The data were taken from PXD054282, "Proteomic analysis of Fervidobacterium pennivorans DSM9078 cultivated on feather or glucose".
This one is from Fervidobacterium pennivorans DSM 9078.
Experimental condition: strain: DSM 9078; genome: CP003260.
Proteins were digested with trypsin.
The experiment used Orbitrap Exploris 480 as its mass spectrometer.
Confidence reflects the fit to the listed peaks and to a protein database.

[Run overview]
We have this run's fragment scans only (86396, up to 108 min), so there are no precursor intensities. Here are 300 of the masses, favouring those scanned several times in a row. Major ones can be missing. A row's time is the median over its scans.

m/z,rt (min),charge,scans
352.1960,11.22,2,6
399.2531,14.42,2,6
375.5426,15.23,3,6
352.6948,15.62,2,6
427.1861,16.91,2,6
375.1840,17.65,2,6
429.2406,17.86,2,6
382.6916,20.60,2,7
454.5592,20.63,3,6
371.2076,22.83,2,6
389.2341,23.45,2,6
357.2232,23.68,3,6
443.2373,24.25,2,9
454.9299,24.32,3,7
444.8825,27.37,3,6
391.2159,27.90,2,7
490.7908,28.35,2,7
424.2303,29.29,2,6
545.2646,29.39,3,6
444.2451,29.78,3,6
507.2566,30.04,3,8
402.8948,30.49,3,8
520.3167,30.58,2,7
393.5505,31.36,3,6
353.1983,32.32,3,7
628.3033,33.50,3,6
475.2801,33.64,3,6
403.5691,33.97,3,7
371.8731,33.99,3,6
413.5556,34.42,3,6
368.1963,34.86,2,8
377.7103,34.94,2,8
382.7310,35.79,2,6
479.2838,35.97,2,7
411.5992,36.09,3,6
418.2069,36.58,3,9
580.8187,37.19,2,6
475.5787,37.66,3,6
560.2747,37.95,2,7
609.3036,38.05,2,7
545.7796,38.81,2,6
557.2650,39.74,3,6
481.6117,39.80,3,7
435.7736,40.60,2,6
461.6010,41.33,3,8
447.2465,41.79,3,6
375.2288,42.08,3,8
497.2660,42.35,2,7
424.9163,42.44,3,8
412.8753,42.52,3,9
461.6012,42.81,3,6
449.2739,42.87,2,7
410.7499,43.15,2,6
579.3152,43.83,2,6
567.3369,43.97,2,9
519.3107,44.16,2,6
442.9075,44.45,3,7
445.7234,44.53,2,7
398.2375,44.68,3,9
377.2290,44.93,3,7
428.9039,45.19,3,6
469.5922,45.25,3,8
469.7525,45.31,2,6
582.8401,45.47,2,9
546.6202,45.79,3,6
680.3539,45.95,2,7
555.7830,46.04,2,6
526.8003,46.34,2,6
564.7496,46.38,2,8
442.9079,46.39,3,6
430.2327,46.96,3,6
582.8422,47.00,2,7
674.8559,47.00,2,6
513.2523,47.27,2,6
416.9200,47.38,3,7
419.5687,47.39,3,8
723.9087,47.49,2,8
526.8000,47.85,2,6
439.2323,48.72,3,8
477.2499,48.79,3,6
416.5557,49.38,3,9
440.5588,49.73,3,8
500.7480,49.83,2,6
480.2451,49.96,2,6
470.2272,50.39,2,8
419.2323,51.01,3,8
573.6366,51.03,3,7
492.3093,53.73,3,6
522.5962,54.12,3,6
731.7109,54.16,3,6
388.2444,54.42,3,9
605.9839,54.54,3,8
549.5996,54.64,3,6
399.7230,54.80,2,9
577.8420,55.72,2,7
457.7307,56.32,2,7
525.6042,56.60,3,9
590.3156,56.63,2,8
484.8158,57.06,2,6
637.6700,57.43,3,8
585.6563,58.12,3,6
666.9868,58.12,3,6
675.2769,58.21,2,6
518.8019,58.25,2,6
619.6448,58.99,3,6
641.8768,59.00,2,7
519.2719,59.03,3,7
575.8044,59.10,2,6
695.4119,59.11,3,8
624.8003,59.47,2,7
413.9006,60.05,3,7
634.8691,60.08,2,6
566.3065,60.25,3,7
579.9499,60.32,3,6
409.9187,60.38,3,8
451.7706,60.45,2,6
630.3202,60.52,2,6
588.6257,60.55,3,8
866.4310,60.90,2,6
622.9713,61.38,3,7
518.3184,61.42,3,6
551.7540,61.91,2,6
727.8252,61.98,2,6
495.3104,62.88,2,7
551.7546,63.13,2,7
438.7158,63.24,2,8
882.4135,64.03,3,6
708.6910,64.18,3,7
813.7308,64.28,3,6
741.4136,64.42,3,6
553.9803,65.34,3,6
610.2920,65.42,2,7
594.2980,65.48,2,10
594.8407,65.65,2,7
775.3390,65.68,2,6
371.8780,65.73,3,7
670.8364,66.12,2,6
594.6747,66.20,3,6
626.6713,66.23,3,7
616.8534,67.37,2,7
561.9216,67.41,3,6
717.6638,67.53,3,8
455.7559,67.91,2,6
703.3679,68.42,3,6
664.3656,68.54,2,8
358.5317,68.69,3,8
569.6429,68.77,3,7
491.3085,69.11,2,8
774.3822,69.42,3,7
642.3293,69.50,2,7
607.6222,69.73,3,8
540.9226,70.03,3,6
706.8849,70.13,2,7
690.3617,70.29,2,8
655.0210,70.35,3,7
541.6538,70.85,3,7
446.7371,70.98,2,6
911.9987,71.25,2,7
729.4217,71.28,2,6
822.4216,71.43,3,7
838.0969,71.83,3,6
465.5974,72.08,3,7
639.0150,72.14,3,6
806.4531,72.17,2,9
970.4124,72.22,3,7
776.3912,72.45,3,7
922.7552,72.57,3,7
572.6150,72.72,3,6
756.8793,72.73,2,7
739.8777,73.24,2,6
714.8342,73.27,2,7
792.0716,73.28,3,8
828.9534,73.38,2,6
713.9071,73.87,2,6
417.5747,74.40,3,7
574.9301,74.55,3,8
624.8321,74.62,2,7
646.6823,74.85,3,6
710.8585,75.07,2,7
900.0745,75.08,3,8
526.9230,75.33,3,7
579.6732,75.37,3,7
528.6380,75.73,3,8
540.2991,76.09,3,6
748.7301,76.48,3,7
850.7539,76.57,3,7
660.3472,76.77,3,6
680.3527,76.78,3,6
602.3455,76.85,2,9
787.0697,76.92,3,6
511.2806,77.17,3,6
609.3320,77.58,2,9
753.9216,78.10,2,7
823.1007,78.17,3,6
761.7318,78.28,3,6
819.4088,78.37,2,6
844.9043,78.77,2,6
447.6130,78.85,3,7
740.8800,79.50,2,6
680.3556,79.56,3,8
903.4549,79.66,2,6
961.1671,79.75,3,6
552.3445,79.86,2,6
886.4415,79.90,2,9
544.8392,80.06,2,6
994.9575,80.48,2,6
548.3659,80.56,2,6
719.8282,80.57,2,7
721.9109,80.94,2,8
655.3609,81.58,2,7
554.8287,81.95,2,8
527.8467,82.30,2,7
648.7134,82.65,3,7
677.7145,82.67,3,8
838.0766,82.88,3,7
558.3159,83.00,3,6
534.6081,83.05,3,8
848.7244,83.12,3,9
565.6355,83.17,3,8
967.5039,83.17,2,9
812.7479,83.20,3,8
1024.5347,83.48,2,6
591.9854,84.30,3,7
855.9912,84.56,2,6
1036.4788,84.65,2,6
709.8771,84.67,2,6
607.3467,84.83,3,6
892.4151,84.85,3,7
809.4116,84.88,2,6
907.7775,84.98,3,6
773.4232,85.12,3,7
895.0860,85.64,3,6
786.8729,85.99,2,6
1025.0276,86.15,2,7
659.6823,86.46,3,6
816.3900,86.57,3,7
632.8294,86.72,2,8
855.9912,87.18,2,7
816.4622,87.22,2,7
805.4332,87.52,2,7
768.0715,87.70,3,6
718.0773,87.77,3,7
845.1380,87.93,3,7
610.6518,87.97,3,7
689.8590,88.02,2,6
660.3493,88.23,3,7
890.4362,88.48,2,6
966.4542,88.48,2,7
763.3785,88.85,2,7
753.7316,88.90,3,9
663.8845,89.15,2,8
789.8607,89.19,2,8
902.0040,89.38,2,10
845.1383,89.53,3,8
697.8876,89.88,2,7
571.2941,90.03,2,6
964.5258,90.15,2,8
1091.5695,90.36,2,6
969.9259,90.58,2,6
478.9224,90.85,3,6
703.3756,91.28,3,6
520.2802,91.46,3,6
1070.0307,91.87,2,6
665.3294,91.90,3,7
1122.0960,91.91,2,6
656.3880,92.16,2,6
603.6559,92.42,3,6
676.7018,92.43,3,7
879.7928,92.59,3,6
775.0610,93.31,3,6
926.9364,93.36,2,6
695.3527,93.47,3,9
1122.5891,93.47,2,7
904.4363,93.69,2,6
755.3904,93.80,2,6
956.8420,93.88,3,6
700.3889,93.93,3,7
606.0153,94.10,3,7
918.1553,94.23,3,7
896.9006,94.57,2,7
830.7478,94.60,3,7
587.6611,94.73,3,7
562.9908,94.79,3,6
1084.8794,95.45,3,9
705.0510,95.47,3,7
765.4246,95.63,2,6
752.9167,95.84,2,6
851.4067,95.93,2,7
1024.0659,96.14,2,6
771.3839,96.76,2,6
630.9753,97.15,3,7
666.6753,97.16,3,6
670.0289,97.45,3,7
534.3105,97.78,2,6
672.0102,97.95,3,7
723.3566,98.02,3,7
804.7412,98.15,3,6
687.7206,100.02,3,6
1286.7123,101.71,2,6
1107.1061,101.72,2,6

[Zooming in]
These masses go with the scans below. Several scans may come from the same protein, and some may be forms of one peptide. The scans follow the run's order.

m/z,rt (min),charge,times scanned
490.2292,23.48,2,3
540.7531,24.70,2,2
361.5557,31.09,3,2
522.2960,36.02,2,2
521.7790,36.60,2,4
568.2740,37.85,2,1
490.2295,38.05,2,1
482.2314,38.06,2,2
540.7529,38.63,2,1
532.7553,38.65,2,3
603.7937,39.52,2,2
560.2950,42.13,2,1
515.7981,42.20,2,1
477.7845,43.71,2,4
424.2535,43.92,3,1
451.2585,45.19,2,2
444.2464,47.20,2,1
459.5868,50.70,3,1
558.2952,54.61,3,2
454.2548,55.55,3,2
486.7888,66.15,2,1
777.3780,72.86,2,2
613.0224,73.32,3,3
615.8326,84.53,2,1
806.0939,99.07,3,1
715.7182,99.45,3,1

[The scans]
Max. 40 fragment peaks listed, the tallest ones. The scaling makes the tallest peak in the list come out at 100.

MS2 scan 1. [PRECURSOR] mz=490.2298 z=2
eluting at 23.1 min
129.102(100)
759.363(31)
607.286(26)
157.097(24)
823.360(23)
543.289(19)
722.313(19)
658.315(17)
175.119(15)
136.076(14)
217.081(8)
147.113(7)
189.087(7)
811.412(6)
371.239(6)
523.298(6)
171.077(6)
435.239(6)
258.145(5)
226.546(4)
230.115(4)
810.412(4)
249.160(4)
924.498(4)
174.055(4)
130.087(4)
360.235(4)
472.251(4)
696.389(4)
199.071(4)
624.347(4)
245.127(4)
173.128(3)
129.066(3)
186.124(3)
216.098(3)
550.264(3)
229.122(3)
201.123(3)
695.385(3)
Peaks accounted for: {"129.102": "a2", "157.097": "b2", "173.128": "internal VT-CO", "175.119": "y1", "189.087": "internal TD-CO", "199.071": "internal TD-H2O", "201.123": "internal VT", "217.081": "internal TD", "258.145": "b3", "371.239": "y3-CH4SO", "435.239": "y3", "543.289": "y5-CH4SO", "550.264": "y4", "607.286": "y5", "658.315": "y6-CH4SO", "722.313": "y6", "759.363": "y7-CH4SO", "823.360": "y7"}
Peptide call: GVTDGDM(+15.99)LR
Assignment confidence: 99%
Other possibilities: none in contention
From: Fructose-1,6-bisphosphatase (Ferpe_1596, H9UDR2)

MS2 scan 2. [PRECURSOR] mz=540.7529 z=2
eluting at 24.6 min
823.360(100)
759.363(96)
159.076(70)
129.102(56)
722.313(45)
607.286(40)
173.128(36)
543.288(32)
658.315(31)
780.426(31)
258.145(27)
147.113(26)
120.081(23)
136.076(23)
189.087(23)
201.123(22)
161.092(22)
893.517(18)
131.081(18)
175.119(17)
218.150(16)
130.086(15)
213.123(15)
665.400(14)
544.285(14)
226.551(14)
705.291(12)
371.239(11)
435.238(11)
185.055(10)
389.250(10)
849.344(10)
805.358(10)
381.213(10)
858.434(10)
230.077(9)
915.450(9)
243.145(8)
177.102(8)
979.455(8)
Relative to scan 1, the neutral mass is about 101.05 Da heavier. The peaks in common include scan 1's y1, y3, y5, y6 and y7. Moved by the same mass: scan 1's b2 to 258.145 (b3 here).
Peaks accounted for: {"131.081": "a2", "159.076": "b2", "175.119": "y1", "258.145": "b3", "371.239": "y3-CH4SO", "435.238": "y3", "543.288": "y5-CH4SO", "607.286": "y5", "658.315": "y6-CH4SO", "705.291": "y6-NH3", "722.313": "y6", "759.363": "y7-CH4SO", "805.358": "y7-H2O", "823.360": "y7", "858.434": "y8-CH4SO", "915.450": "y9-CH4SO", "979.455": "y9"}
Peptide call: TGVTDGDM(+15.99)LR
Assignment confidence: 99%
Other possibilities: none in contention
From: Fructose-1,6-bisphosphatase (Ferpe_1596, H9UDR2)

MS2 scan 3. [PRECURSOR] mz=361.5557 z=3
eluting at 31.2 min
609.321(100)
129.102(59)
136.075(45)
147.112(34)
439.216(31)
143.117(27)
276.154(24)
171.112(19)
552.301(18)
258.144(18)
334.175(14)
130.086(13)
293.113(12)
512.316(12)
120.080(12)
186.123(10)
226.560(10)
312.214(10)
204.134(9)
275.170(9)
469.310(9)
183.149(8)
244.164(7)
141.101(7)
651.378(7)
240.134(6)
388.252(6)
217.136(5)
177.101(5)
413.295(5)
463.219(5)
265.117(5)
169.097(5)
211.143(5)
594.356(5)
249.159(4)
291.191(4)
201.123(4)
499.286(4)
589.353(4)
Peaks accounted for: {"129.102": "y1-H2O", "130.086": "y1-NH3", "147.112": "y1", "186.123": "y2-H2O", "204.134": "y2", "258.144": "y3-NH3", "275.170": "y3", "388.252": "y4", "469.310": "b5", "499.286": "y5-H2O"}
Peptide call: KLAVGPELAGK
Assignment confidence: 99%
Other possibilities: none in contention
From: Fructose-1,6-bisphosphatase (Ferpe_1596, H9UDR2)

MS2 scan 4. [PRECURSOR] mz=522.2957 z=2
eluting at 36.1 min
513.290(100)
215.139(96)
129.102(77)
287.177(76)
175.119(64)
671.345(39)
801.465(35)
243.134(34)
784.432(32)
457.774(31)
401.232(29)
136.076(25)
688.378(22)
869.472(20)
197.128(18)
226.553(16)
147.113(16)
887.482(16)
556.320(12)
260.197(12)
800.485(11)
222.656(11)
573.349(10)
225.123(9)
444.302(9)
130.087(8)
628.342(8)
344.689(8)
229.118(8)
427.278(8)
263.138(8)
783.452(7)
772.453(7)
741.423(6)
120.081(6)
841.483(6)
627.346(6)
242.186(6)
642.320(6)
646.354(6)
Peaks accounted for: {"175.119": "y1", "215.139": "a2", "225.123": "b2-H2O", "229.118": "internal ID", "243.134": "b2", "287.177": "y4++", "344.689": "y5++", "401.232": "y6++", "427.278": "y3-NH3", "444.302": "y3", "457.774": "y7++", "513.290": "prec-H2O++", "556.320": "y4-NH3", "573.349": "y4", "671.345": "y5-NH3", "688.378": "y5", "783.452": "y6-H2O", "784.432": "y6-NH3", "801.465": "y6", "841.483": "a7", "869.472": "b7"}
Peptide call: EIIDEIRR
Assignment confidence: 99%
Other possibilities: none in contention
From: Fructose-1,6-bisphosphatase (Ferpe_1596, H9UDR2)

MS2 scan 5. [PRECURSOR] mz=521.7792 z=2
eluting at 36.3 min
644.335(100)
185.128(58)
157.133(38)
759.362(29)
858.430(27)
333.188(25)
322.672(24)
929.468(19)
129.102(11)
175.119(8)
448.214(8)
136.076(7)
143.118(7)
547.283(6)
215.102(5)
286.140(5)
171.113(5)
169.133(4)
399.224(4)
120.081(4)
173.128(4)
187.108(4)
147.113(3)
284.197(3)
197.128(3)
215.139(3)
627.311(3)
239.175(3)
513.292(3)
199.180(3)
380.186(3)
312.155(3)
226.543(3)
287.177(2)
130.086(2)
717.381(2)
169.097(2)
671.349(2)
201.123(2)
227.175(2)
Peaks accounted for: {"143.118": "internal AV-CO", "157.133": "a2", "169.133": "internal PV-CO", "171.113": "internal AV", "175.119": "y1", "185.128": "b2", "187.108": "internal VD-CO", "197.128": "internal PV", "215.102": "internal VD", "284.197": "b3", "286.140": "internal AVD", "312.155": "internal VDP", "322.672": "y6++", "333.188": "y3", "380.186": "y7++", "399.224": "b4", "448.214": "y4", "547.283": "y5", "627.311": "y6-NH3", "644.335": "y6", "759.362": "y7", "858.430": "y8", "929.468": "y9"}
Peptide call: IAVDPVDGTR
Assignment confidence: 99%
Other possibilities: none in contention
From: Fructose-1,6-bisphosphatase (Ferpe_1596, H9UDR2)

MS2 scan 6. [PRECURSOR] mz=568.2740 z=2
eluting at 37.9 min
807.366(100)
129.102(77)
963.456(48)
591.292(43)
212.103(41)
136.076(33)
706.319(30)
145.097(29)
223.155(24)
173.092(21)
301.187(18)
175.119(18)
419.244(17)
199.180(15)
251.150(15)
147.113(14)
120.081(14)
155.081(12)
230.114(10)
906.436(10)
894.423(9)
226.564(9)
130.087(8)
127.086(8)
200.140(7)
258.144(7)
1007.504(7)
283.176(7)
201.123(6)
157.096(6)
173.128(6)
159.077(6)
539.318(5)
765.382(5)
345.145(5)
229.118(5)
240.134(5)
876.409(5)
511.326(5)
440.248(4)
Peaks accounted for: {"129.102": "internal GV-CO", "145.097": "a2", "155.081": "b2-H2O", "157.096": "internal GV", "159.077": "internal TG", "173.092": "b2", "173.128": "internal VT-CO", "175.119": "y1", "201.123": "internal VT", "212.103": "b3-H2O", "230.114": "b3", "240.134": "internal TGV-H2O", "258.144": "internal TGV", "419.244": "y3", "591.292": "y5", "706.319": "y6", "807.366": "y7", "906.436": "y8", "963.456": "y9"}
Peptide call: ATGVTDGDMLR
Assignment confidence: 99%
Other possibilities: none in contention
From: Fructose-1,6-bisphosphatase (Ferpe_1596, H9UDR2)

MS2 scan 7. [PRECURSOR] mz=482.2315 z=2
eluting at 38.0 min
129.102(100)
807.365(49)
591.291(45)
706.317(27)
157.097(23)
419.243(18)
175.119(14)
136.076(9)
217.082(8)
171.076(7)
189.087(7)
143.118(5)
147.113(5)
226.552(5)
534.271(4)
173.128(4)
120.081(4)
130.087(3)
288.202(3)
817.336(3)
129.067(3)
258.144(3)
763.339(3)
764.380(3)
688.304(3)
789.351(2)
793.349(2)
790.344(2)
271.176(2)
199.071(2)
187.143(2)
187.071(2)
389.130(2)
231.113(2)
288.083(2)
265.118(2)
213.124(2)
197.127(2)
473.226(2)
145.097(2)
Compared with scan 1, this peptide measures about 16.00 Da lighter. Shared peaks include that scan's b2, b3 and y1. Shifted by that mass: that scan's y3 to 419.243, y4 to 534.271, y5 to 591.291, y6 to 706.317, y7 to 807.365.
Peaks accounted for: {"129.102": "a2", "157.097": "b2", "175.119": "y1", "189.087": "internal TD-CO", "199.071": "internal TD-H2O", "217.082": "internal TD", "258.144": "b3", "271.176": "y2-NH3", "288.083": "internal DGD", "288.202": "y2", "389.130": "internal TDGD", "419.243": "y3", "473.226": "prec-H2O++", "534.271": "y4", "591.291": "y5", "688.304": "y6-H2O", "706.317": "y6", "789.351": "b8", "790.344": "y7-NH3", "807.365": "y7"}
Peptide call: GVTDGDMLR
Assignment confidence: 99%
Other possibilities: none in contention
From: Fructose-1,6-bisphosphatase (Ferpe_1596, H9UDR2)

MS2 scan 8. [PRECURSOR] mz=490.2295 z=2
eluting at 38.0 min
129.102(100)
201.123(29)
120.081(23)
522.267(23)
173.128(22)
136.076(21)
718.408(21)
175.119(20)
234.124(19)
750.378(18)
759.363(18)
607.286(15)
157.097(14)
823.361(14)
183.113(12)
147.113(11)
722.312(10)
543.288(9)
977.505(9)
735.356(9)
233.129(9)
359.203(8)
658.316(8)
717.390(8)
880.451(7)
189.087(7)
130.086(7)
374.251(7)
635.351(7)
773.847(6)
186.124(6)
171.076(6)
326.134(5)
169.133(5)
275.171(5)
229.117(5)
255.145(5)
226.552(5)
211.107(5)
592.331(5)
Same precursor as scan 1, but 15 min later. The peaks in common include that scan's b2, y1, y5, y6 and y7.
Peaks accounted for: {"129.102": "a2", "157.097": "b2", "175.119": "y1", "543.288": "y5-CH4SO", "607.286": "y5", "658.316": "y6-CH4SO", "722.312": "y6", "759.363": "y7-CH4SO", "823.361": "y7"}
Peptide call: GVTDGDM(+15.99)LR
Assignment confidence: 99%
Other possibilities: none in contention
From: Fructose-1,6-bisphosphatase (Ferpe_1596, H9UDR2)

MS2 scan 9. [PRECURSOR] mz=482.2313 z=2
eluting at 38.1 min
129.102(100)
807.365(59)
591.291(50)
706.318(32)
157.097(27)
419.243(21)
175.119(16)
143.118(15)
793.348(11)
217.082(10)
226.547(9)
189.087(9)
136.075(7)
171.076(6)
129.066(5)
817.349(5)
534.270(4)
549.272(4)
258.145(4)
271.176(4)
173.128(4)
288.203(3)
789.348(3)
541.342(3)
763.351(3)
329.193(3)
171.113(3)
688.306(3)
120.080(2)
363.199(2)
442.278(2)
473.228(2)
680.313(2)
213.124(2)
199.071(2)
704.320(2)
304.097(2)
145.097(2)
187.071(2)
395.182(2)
The same precursor as scan 7 and at about the same time. Shared peaks include scan 7's b8, y1, y2, y3, y4, y5, y6 and y7.
Peaks accounted for: {"129.102": "a2", "157.097": "b2", "175.119": "y1", "189.087": "internal TD-CO", "199.071": "internal TD-H2O", "217.082": "internal TD", "258.145": "b3", "271.176": "y2-NH3", "288.203": "y2", "304.097": "internal GDM", "395.182": "y7-H2O++", "419.243": "y3", "473.228": "prec-H2O++", "534.270": "y4", "591.291": "y5", "688.306": "y6-H2O", "706.318": "y6", "789.348": "b8", "807.365": "y7"}
Peptide call: GVTDGDMLR
Assignment confidence: 99%
Other possibilities: none in contention
From: Fructose-1,6-bisphosphatase (Ferpe_1596, H9UDR2)

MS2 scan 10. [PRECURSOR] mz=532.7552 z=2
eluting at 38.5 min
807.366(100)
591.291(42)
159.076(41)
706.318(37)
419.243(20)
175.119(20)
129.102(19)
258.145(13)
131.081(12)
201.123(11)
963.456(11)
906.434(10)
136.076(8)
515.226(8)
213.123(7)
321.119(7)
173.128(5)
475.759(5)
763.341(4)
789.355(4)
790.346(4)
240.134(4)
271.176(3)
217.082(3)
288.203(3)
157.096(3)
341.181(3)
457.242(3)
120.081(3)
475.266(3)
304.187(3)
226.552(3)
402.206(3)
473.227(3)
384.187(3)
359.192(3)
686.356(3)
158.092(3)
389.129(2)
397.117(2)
Relative to scan 2, this peptide measures about 16.00 Da lighter. The peaks in common include that scan's b2, b3 and y1. Shifted by that mass: that scan's y3 to 419.243, y5 to 591.291, y6 to 706.318, y7 to 807.366, y9 to 963.456.
Peaks accounted for: {"129.102": "internal GV-CO", "131.081": "a2", "157.096": "internal GV", "158.092": "y1-NH3", "159.076": "b2", "173.128": "internal VT-CO", "175.119": "y1", "201.123": "internal VT", "217.082": "internal TD", "240.134": "b3-H2O", "258.145": "b3", "271.176": "y2-NH3", "288.203": "y2", "341.181": "b4-H2O", "359.192": "b4", "389.129": "internal TDGD", "419.243": "y3", "473.227": "y9-H2O++", "591.291": "y5", "706.318": "y6", "789.355": "y7-H2O", "790.346": "y7-NH3", "807.366": "y7", "906.434": "y8", "963.456": "y9"}
Peptide call: TGVTDGDMLR
Assignment confidence: 99%
Other possibilities: none in contention
From: Fructose-1,6-bisphosphatase (Ferpe_1596, H9UDR2)

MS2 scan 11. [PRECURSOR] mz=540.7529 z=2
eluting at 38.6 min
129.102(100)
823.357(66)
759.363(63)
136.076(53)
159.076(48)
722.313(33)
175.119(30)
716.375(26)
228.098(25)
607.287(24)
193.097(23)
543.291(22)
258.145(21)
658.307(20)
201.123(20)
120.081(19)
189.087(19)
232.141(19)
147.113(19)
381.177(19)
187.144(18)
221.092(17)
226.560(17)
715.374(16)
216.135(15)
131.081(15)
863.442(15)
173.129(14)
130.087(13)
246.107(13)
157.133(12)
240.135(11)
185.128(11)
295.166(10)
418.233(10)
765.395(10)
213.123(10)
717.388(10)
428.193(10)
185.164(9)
The same precursor as scan 2, but 14 min later. Shared peaks include scan 2's b2, b3, y1, y5, y6 and y7.
Peaks accounted for: {"131.081": "a2", "159.076": "b2", "175.119": "y1", "240.135": "b3-H2O", "258.145": "b3", "543.291": "y5-CH4SO", "607.287": "y5", "722.313": "y6", "759.363": "y7-CH4SO", "823.357": "y7"}
Peptide call: TGVTDGDM(+15.99)LR
Assignment confidence: 99%
Other possibilities: none in contention
From: Fructose-1,6-bisphosphatase (Ferpe_1596, H9UDR2)

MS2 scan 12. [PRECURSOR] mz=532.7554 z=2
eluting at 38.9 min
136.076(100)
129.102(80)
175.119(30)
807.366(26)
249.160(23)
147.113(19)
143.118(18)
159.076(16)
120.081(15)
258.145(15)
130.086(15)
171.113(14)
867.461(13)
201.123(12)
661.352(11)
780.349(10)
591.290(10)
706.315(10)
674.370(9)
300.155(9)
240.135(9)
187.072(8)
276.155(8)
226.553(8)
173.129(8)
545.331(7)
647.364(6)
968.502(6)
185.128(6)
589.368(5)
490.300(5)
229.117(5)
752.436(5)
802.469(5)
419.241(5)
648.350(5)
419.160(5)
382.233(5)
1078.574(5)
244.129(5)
Same precursor as scan 10 and at about the same time. Recurring here: scan 10's b2, b3, y1, y3, y5, y6 and y7.
Peaks accounted for: {"159.076": "b2", "175.119": "y1", "240.135": "b3-H2O", "258.145": "b3", "419.241": "y3", "591.290": "y5", "706.315": "y6", "807.366": "y7"}
Peptide call: TGVTDGDMLR
Assignment confidence: 99%
Other possibilities: none in contention
From: Fructose-1,6-bisphosphatase (Ferpe_1596, H9UDR2)

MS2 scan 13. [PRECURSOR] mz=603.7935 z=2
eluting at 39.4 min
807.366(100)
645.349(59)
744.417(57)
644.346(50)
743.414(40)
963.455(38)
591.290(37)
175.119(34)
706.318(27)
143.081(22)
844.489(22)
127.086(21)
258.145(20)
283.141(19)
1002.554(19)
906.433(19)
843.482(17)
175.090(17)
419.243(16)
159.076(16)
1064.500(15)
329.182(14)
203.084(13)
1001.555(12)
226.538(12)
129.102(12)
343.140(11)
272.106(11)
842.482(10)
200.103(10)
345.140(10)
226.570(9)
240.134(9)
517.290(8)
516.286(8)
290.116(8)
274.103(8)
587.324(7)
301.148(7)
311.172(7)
Against scan 6, the neutral mass is about 71.04 Da heavier. The peaks in common include that scan's y1, y3, y5, y6, y7, y8 and y9. Shifted by that mass: scan 6's b3 to 301.148 (b4 here).
Peaks accounted for: {"143.081": "b2", "175.119": "y1", "240.134": "internal TGV-H2O", "258.145": "internal TGV", "274.103": "internal TDG", "283.141": "b4-H2O", "301.148": "b4", "329.182": "internal ATGV", "419.243": "y3", "591.290": "y5", "706.318": "y6", "807.366": "y7", "906.433": "y8", "963.455": "y9", "1064.500": "y10"}
Peptide call: AATGVTDGDMLR
Assignment confidence: 99%
Other possibilities: none in contention
From: Fructose-1,6-bisphosphatase (Ferpe_1596, H9UDR2)

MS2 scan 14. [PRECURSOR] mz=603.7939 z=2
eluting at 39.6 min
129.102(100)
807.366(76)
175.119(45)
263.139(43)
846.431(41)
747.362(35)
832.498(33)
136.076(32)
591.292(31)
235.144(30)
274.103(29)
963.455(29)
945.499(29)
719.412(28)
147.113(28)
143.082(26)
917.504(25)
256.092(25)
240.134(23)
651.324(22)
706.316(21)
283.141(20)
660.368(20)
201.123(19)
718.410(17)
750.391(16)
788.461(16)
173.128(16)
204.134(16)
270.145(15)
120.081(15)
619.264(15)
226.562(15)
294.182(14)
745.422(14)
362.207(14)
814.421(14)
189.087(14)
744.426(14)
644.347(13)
Same precursor as scan 13 and at about the same time. Recurring here: that scan's b2, y1, y5, y6, y7 and y9.
Peaks accounted for: {"143.082": "b2", "175.119": "y1", "256.092": "internal TDG-H2O", "274.103": "internal TDG", "283.141": "b4-H2O", "591.292": "y5", "706.316": "y6", "807.366": "y7", "963.455": "y9"}
Peptide call: AATGVTDGDMLR
Assignment confidence: 99%
Other possibilities: none in contention
From: Fructose-1,6-bisphosphatase (Ferpe_1596, H9UDR2)

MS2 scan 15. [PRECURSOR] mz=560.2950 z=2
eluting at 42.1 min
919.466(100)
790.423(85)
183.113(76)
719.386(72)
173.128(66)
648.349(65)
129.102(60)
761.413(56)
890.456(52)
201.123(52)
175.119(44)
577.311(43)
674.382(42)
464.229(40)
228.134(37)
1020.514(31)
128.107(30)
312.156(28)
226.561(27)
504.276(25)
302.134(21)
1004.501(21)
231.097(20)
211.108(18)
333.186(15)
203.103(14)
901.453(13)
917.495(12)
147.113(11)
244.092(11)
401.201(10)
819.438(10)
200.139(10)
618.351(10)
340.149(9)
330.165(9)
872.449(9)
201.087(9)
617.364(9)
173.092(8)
Peaks accounted for: {"173.092": "internal EA-CO", "173.128": "a2", "175.119": "y1", "183.113": "b2-H2O", "201.087": "internal EA", "201.123": "b2", "203.103": "internal TE-CO", "231.097": "internal TE", "302.134": "internal TEA", "312.156": "b3-H2O", "330.165": "b3", "333.186": "y3", "401.201": "b4", "464.229": "y4", "577.311": "y5", "648.349": "y6", "719.386": "y7", "790.423": "y8", "901.453": "y9-H2O", "919.466": "y9", "1020.514": "y10"}
Peptide call: VTEAAALMASR
Assignment confidence: 99%
Other possibilities: none in contention
From: Fructose-1,6-bisphosphatase (Ferpe_1596, H9UDR2)
Probable co-eluting peptide: LNESGLSLER/2 at m/z 559.30, with b2 228.134, y4 504.276, y5 617.364, y6 674.382, y7 761.413, y8 890.456, y9 1004.501

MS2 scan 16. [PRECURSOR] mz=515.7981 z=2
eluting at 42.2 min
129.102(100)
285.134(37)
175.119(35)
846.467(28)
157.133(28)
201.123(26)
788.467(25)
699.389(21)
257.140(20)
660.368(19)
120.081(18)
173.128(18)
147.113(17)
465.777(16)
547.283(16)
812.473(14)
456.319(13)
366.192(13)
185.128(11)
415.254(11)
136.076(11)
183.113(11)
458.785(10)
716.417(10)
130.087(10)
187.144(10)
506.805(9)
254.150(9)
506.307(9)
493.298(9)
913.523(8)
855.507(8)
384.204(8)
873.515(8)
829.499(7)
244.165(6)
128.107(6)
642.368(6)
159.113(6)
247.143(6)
Peaks accounted for: {"157.133": "a2", "175.119": "y1", "185.128": "b2", "244.165": "a3", "254.150": "b3-H2O", "547.283": "y5", "660.368": "y6", "846.467": "y8"}
Peptide call: AISVIAATER
Assignment confidence: 85%
Other possibilities: none in contention
From: Fructose-1,6-bisphosphatase (Ferpe_1596, H9UDR2)

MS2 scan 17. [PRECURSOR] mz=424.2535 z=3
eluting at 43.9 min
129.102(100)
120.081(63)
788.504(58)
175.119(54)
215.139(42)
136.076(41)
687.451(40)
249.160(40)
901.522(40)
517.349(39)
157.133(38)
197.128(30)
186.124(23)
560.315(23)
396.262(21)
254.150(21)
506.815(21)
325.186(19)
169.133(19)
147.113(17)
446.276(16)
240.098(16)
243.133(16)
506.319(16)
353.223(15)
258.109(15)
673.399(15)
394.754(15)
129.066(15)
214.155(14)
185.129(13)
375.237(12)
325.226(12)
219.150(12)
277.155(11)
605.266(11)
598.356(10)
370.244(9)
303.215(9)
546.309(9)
Peaks accounted for: {"157.133": "a2", "175.119": "y1", "185.129": "b2", "214.155": "a3", "370.244": "b4", "375.237": "y3", "446.276": "y4", "560.315": "y5", "598.356": "b6", "673.399": "y6"}
Peptide call: LAGKLDINASIR
Assignment confidence: 99%
Other possibilities: none in contention
From: Fructose-1,6-bisphosphatase (Ferpe_1596, H9UDR2)

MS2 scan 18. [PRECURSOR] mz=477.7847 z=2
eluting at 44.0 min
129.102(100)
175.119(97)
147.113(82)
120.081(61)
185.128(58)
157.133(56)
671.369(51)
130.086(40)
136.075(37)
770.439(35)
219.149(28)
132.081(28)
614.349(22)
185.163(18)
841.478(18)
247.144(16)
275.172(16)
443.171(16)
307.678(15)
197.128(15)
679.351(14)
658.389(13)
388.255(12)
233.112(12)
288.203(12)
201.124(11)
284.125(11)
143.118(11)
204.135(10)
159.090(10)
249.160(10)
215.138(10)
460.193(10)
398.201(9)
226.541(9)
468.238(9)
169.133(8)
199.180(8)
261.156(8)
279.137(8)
Against scan 3, this peptide measures about 128.09 Da lighter. The peaks in common include scan 3's y1, y2, y3 and y4.
Peaks accounted for: {"129.102": "y1-H2O", "130.086": "y1-NH3", "147.113": "y1", "157.133": "a2", "185.128": "b2", "204.135": "y2", "275.172": "y3", "284.125": "internal GPE", "307.678": "y6++", "388.255": "y4", "614.349": "y6", "671.369": "y7", "770.439": "y8", "841.478": "y9"}
Peptide call: LAVGPELAGK
Assignment confidence: 99%
Other possibilities: none in contention
From: Fructose-1,6-bisphosphatase (Ferpe_1596, H9UDR2)

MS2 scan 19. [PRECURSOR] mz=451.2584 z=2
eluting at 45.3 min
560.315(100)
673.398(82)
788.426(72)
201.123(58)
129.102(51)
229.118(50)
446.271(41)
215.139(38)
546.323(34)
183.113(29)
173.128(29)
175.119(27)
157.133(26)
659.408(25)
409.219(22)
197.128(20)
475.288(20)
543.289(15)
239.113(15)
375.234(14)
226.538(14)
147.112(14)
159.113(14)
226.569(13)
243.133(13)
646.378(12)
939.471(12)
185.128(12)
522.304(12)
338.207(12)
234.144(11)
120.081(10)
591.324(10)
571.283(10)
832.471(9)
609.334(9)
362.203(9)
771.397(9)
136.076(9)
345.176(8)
Against scan 17, the neutral mass is about 369.24 Da lighter. Recurring here: scan 17's y1, y3, y4, y5 and y6. Moved by the same mass: scan 17's b6 to 229.118 (b2 here).
Peaks accounted for: {"175.119": "y1", "201.123": "a2", "229.118": "b2", "375.234": "y3", "446.271": "y4", "543.289": "y5-NH3", "560.315": "y5", "673.398": "y6", "771.397": "y7-NH3", "788.426": "y7"}
Peptide call: LDINASIR
Assignment confidence: 99%
Other possibilities: none in contention
From: Fructose-1,6-bisphosphatase (Ferpe_1596, H9UDR2)

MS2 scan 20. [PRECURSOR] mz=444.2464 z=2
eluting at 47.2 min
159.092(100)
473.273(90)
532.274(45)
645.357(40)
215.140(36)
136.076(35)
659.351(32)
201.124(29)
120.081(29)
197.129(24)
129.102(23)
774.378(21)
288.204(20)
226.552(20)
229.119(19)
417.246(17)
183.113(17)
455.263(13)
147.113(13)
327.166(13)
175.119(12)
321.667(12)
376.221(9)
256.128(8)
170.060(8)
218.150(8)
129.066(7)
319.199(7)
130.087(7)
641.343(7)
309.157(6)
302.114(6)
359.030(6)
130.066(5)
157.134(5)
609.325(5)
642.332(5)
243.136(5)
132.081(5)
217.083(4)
Peaks accounted for: {"175.119": "y1", "215.140": "a2", "243.136": "b2", "288.204": "y2", "417.246": "y3", "532.274": "y4", "645.357": "y5"}
Peptide call: EIIDEIR
Assignment confidence: 50%
Other possibilities: ELIDELR (50%)
From: Fructose-1,6-bisphosphatase (Ferpe_1596, H9UDR2)
Probable co-eluting peptide: LDWPGTAK/2 at m/z 444.23, with y1 147.113, y2 218.150, b2 229.119, y3 319.199, y4 376.221, y5 473.273, y6 659.351, y7 774.378

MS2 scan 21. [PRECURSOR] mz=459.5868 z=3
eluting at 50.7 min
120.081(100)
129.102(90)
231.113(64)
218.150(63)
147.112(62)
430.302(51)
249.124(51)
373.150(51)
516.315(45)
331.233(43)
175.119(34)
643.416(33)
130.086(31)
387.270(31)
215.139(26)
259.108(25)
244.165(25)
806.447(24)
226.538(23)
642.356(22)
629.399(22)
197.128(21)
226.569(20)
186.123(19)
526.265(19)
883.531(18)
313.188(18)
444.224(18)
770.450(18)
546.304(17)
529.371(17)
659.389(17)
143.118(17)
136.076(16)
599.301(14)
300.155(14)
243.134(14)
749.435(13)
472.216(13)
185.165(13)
Peaks accounted for: {"175.119": "y1", "387.270": "y3", "516.315": "y4", "629.399": "y5"}
Peptide call: M(+15.99)EKEITLELVR
Assignment confidence: 90%
Other possibilities: none in contention
From: Fructose-1,6-bisphosphatase (Ferpe_1596, H9UDR2)
Probable co-eluting peptide: EFNVVIAK/2 at m/z 460.26, with y1 147.112, y2 218.150, y3 331.233, y4 430.302, y5 529.371, y6 643.416

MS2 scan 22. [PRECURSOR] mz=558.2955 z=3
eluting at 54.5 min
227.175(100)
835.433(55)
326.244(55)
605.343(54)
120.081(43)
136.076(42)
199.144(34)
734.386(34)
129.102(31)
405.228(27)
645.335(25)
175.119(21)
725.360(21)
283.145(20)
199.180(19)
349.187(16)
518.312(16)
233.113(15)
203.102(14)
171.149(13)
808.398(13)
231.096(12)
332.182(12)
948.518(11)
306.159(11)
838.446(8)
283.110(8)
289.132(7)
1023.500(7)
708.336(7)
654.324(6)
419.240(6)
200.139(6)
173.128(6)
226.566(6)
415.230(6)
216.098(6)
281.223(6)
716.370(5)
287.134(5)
Peaks accounted for: {"120.081": "Imm-F", "136.076": "Imm-Y", "175.119": "y1", "203.102": "internal TE-CO", "216.098": "internal NT", "231.096": "internal TE", "283.145": "a2", "287.134": "internal NTA", "289.132": "y2-NH3", "306.159": "y2", "405.228": "y3", "415.230": "internal KNTA", "518.312": "y4", "605.343": "y5", "654.324": "b5", "708.336": "b6-NH3", "716.370": "y6-H2O", "725.360": "b6", "734.386": "y6", "835.433": "y7", "838.446": "b7", "948.518": "y8"}
Peptide call: FYKNTAITESIVMR
Assignment confidence: 99%
Other possibilities: none in contention
From: Fructose-1,6-bisphosphatase (Ferpe_1596, H9UDR2)

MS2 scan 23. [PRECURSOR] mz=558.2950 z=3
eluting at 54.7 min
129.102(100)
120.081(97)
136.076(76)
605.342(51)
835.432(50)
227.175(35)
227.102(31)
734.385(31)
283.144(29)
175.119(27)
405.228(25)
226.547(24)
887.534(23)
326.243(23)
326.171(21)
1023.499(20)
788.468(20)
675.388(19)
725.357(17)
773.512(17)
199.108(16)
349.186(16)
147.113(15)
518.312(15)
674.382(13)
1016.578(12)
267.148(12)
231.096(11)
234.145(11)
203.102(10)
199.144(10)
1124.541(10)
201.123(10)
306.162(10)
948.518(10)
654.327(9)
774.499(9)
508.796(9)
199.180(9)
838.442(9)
Same precursor as scan 22 and at about the same time. Shared peaks include scan 22's y1, y2, y3, y4, y5, y6, y7 and y8.
Peaks accounted for: {"120.081": "Imm-F", "136.076": "Imm-Y", "175.119": "y1", "201.123": "internal SI", "203.102": "internal TE-CO", "231.096": "internal TE", "283.144": "a2", "306.162": "y2", "405.228": "y3", "518.312": "y4", "605.342": "y5", "654.327": "b5", "725.357": "b6", "734.385": "y6", "835.432": "y7", "838.442": "b7", "948.518": "y8"}
Peptide call: FYKNTAITESIVMR
Assignment confidence: 99%
Other possibilities: none in contention
From: Fructose-1,6-bisphosphatase (Ferpe_1596, H9UDR2)

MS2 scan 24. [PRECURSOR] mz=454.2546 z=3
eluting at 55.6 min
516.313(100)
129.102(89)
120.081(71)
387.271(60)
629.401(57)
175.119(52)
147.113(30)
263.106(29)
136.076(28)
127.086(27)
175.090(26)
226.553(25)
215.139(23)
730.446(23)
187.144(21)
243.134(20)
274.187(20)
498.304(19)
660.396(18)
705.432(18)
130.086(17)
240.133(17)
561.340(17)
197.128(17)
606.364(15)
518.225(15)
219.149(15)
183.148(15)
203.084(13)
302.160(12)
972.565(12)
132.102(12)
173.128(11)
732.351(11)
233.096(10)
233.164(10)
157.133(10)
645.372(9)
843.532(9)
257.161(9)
Relative to scan 21, this peptide measures about 16.00 Da lighter. Shared peaks include that scan's y1, y3, y4 and y5.
Peaks accounted for: {"175.119": "y1", "187.144": "internal IT-CO", "197.128": "internal IT-H2O", "215.139": "internal IT", "233.096": "a2", "243.134": "internal EI", "257.161": "y2-NH3", "274.187": "y2", "387.271": "y3", "498.304": "y4-H2O", "516.313": "y4", "518.225": "b4", "629.401": "y5", "730.446": "y6", "732.351": "b6", "843.532": "y7", "972.565": "y8"}
Peptide call: MEKEITLELVR
Assignment confidence: 99%
Other possibilities: none in contention
From: Fructose-1,6-bisphosphatase (Ferpe_1596, H9UDR2)

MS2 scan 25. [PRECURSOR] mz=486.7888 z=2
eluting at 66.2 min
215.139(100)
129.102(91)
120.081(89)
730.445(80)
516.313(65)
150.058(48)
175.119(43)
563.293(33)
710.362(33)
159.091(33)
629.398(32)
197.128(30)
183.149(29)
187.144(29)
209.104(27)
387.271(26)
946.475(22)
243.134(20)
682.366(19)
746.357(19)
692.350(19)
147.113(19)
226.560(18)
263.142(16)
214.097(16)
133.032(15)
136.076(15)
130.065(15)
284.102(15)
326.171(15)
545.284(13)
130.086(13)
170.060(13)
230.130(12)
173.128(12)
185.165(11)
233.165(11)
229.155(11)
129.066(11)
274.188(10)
Relative to scan 24, the neutral mass is about 388.18 Da lighter. Recurring here: scan 24's y1, y2, y3, y4, y5 and y6.
Peaks accounted for: {"175.119": "y1", "215.139": "a2", "243.134": "b2", "274.188": "y2", "326.171": "b3-H2O", "387.271": "y3", "516.313": "y4", "629.398": "y5", "730.445": "y6"}
Peptide call: EITLELVR
Assignment confidence: 99%
Other possibilities: none in contention
From: Fructose-1,6-bisphosphatase (Ferpe_1596, H9UDR2)

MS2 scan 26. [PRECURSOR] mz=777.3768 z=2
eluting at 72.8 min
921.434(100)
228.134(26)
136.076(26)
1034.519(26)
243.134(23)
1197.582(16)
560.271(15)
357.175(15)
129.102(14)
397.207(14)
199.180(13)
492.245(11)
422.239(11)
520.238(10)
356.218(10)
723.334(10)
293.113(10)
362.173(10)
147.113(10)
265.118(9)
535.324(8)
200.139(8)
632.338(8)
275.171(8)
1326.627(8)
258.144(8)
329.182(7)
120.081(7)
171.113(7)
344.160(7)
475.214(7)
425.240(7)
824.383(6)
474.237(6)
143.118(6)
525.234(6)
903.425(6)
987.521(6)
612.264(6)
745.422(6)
Peaks accounted for: {"129.102": "y1-H2O", "136.076": "Imm-Y", "143.118": "internal GI-CO", "147.113": "y1", "171.113": "internal GI", "200.139": "a3", "228.134": "b3", "243.134": "internal IE", "265.118": "internal TY", "293.113": "internal EY", "329.182": "a4", "344.160": "internal PTY-H2O", "357.175": "b4", "362.173": "internal PTY", "397.207": "y3", "492.245": "a5", "520.238": "b5", "525.234": "internal PTYY", "560.271": "y4", "612.264": "internal PTYYS", "723.334": "y5", "824.383": "y6", "903.425": "y7-H2O", "921.434": "y7", "1034.519": "y8", "1197.582": "y9", "1326.627": "y10"}
Peptide call: GGIEYLPTYYSYK
Assignment confidence: 99%
Other possibilities: none in contention
From: Fructose-1,6-bisphosphatase (Ferpe_1596, H9UDR2)

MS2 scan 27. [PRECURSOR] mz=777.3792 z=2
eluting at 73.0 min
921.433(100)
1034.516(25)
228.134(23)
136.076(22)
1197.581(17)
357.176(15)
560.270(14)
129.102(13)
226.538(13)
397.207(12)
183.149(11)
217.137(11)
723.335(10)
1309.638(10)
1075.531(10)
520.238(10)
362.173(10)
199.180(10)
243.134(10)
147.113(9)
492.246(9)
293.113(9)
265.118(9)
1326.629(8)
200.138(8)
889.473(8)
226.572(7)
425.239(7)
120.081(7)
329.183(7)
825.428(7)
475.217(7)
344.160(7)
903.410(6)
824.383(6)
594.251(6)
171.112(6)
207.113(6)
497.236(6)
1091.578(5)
Same precursor as scan 26 and at about the same time. The peaks in common include that scan's y3, y4, y5, y6, y7, y8, y9 and y10.
Peaks accounted for: {"129.102": "y1-H2O", "136.076": "Imm-Y", "147.113": "y1", "171.112": "internal GI", "200.138": "a3", "228.134": "b3", "243.134": "internal IE", "265.118": "internal TY", "293.113": "internal EY", "329.183": "a4", "344.160": "internal PTY-H2O", "357.176": "b4", "362.173": "internal PTY", "397.207": "y3", "492.246": "a5", "520.238": "b5", "560.270": "y4", "723.335": "y5", "824.383": "y6", "921.433": "y7", "1034.516": "y8", "1197.581": "y9", "1326.629": "y10"}
Peptide call: GGIEYLPTYYSYK
Assignment confidence: 99%
Other possibilities: none in contention
From: Fructose-1,6-bisphosphatase (Ferpe_1596, H9UDR2)

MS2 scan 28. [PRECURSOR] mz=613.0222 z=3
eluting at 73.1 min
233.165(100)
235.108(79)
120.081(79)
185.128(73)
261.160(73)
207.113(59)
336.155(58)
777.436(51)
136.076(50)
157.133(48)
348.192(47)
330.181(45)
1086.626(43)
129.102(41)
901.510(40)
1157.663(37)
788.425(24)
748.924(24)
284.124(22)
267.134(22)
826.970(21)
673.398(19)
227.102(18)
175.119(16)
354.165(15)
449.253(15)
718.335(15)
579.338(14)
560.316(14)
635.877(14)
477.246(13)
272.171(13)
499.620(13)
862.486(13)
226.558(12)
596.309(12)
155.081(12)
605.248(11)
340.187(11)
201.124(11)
Relative to scan 17, this peptide measures about 566.31 Da heavier. The peaks in common include that scan's b2, y1, y5 and y6.
Peaks accounted for: {"157.133": "a2", "175.119": "y1", "185.128": "b2", "284.124": "internal GPE", "340.187": "internal PEL", "560.316": "y5", "579.338": "y11++", "635.877": "y12++", "673.398": "y6", "748.924": "y14++", "777.436": "y15++", "788.425": "y7", "826.970": "y16++", "862.486": "y17++", "901.510": "y8", "1086.626": "y10", "1157.663": "y11"}
Peptide call: LAVGPELAGKLDINASIR
Assignment confidence: 99%
Other possibilities: none in contention
From: Fructose-1,6-bisphosphatase (Ferpe_1596, H9UDR2)

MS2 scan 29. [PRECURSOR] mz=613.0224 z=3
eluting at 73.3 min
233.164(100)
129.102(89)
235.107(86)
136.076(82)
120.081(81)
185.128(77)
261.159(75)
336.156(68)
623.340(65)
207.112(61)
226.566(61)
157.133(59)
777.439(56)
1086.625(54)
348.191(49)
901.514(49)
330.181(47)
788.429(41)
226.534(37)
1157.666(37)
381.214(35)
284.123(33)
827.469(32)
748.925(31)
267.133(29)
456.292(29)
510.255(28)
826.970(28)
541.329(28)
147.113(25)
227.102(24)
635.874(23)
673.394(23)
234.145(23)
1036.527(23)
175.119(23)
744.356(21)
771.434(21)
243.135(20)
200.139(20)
Same precursor as scan 28 and at about the same time. Recurring here: scan 28's y7, y8, y10, y11, y12++, y14++, y15++ and y16++.
Peaks accounted for: {"157.133": "a2", "175.119": "y1", "185.128": "b2", "284.123": "internal GPE", "635.874": "y12++", "673.394": "y6", "748.925": "y14++", "777.439": "y15++", "788.429": "y7", "826.970": "y16++", "827.469": "y16++ isotope", "901.514": "y8", "1086.625": "y10", "1157.666": "y11"}
Peptide call: LAVGPELAGKLDINASIR
Assignment confidence: 99%
Other possibilities: none in contention
From: Fructose-1,6-bisphosphatase (Ferpe_1596, H9UDR2)

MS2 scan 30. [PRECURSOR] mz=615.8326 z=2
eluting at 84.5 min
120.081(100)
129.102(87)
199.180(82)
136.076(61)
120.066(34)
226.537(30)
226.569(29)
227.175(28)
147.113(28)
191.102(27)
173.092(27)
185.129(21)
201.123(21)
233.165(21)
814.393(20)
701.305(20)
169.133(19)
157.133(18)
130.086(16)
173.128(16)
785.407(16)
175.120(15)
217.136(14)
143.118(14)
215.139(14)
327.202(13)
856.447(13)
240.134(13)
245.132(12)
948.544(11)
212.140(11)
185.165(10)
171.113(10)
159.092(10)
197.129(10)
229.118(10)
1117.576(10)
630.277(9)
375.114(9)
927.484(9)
Peaks accounted for: {"120.066": "y1", "173.092": "y2-H2O", "191.102": "y2", "199.180": "a2", "227.175": "b2", "327.202": "internal IAAA", "375.114": "internal SDGD", "785.407": "b8", "856.447": "b9", "927.484": "b10", "1117.576": "y12"}
Peptide call: LISDGDIAAAIAT
Assignment confidence: 99%
Other possibilities: none in contention
From: Fructose-1,6-bisphosphatase (Ferpe_1596, H9UDR2)

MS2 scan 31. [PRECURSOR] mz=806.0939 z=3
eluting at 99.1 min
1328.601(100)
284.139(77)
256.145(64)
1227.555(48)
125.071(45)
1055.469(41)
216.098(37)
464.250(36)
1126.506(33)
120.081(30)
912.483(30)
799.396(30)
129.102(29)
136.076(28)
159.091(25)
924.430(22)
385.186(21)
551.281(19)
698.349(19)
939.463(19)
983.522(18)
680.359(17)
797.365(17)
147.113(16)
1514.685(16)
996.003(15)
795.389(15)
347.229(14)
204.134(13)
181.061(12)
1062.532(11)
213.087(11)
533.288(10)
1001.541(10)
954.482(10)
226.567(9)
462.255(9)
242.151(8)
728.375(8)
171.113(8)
Peaks accounted for: {"171.113": "b2", "242.151": "b3", "939.463": "y16++", "996.003": "y17++"}
Peptide call: VAAAILGMDISELTC(+57.02)VVLNRDR
Assignment confidence: 60%
Other possibilities: none in contention
From: Fructose-1,6-bisphosphatase (Ferpe_1596, H9UDR2), if the peptide is right

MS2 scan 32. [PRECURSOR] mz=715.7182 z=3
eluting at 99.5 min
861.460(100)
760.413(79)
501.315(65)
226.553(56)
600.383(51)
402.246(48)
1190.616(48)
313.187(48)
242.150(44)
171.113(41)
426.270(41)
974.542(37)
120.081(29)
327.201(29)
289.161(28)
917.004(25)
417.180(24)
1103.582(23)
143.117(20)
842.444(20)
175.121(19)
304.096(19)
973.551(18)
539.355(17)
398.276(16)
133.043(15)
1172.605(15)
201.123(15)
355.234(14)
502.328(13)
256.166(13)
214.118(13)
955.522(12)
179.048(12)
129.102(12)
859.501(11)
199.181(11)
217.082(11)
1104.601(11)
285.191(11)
Peaks accounted for: {"133.043": "Imm-C(cam)", "143.117": "a2", "171.113": "b2", "175.121": "y1", "201.123": "internal IS", "214.118": "internal AAA", "217.082": "internal SE", "242.150": "b3", "256.166": "internal AAI", "285.191": "a4", "289.161": "y2", "304.096": "internal GMD", "313.187": "b4", "327.201": "internal VLN", "355.234": "internal AILG", "398.276": "a5", "402.246": "y3", "417.180": "internal LGMD", "426.270": "b5", "501.315": "y4", "539.355": "b6", "600.383": "y5", "760.413": "y6", "842.444": "b9", "861.460": "y7", "955.522": "b10", "974.542": "y8", "1103.582": "y9", "1172.605": "y10-H2O", "1190.616": "y10"}
Peptide call: VAAAILGMDISELTC(+57.02)VVLNR
Assignment confidence: 99%
Other possibilities: none in contention
From: Fructose-1,6-bisphosphatase (Ferpe_1596, H9UDR2)

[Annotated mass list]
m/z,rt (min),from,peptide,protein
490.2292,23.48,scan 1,GVTDGDM(+15.99)LR,"Fructose-1,6-bisphosphatase (H9UDR2)"
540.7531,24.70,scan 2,TGVTDGDM(+15.99)LR,"Fructose-1,6-bisphosphatase (H9UDR2)"
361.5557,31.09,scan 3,KLAVGPELAGK,"Fructose-1,6-bisphosphatase (H9UDR2)"
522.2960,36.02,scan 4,EIIDEIRR,"Fructose-1,6-bisphosphatase (H9UDR2)"
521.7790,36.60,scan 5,IAVDPVDGTR,"Fructose-1,6-bisphosphatase (H9UDR2)"
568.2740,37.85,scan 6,ATGVTDGDMLR,"Fructose-1,6-bisphosphatase (H9UDR2)"
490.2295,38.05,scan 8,GVTDGDM(+15.99)LR,"Fructose-1,6-bisphosphatase (H9UDR2)"
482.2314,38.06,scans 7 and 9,GVTDGDMLR,"Fructose-1,6-bisphosphatase (H9UDR2)"
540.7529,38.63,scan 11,TGVTDGDM(+15.99)LR,"Fructose-1,6-bisphosphatase (H9UDR2)"
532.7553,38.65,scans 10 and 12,TGVTDGDMLR,"Fructose-1,6-bisphosphatase (H9UDR2)"
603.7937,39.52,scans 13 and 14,AATGVTDGDMLR,"Fructose-1,6-bisphosphatase (H9UDR2)"
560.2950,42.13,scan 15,VTEAAALMASR,"Fructose-1,6-bisphosphatase (H9UDR2)"
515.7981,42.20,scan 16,AISVIAATER,"Fructose-1,6-bisphosphatase (H9UDR2)"
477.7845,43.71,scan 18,LAVGPELAGK,"Fructose-1,6-bisphosphatase (H9UDR2)"
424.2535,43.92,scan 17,LAGKLDINASIR,"Fructose-1,6-bisphosphatase (H9UDR2)"
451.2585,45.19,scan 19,LDINASIR,"Fructose-1,6-bisphosphatase (H9UDR2)"
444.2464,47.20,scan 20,EIIDEIR (I or L uncertain),"Fructose-1,6-bisphosphatase (H9UDR2)"
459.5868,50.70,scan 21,M(+15.99)EKEITLELVR,"Fructose-1,6-bisphosphatase (H9UDR2)"
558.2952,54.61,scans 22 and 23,FYKNTAITESIVMR,"Fructose-1,6-bisphosphatase (H9UDR2)"
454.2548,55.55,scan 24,MEKEITLELVR,"Fructose-1,6-bisphosphatase (H9UDR2)"
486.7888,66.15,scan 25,EITLELVR,"Fructose-1,6-bisphosphatase (H9UDR2)"
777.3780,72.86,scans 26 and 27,GGIEYLPTYYSYK,"Fructose-1,6-bisphosphatase (H9UDR2)"
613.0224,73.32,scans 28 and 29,LAVGPELAGKLDINASIR,"Fructose-1,6-bisphosphatase (H9UDR2)"
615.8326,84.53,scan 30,LISDGDIAAAIAT,"Fructose-1,6-bisphosphatase (H9UDR2)"
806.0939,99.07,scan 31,VAAAILGMDISELTC(+57.02)VVLNRDR (uncertain),"Fructose-1,6-bisphosphatase (H9UDR2), if the peptide is right"
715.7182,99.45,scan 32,VAAAILGMDISELTC(+57.02)VVLNR,"Fructose-1,6-bisphosphatase (H9UDR2)"

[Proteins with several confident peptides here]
- Scans 1, 2, 3, 4, 5, 6, 7, 8, 9, 10, 11, 12, 13, 14, 15, 16, 17, 18, 19, 20, 21, 22, 23, 24, 25, 26, 27, 28, 29, 30 and 32: 20 peptides of Fructose-1,6-bisphosphatase (Ferpe_1596, H9UDR2). These scans cover residues 1-22, 84-93, 102-142, 147-166, 171-178, 185-197, 270-281 and 285-298 of its 334 residues. Scan 31 may belong here too.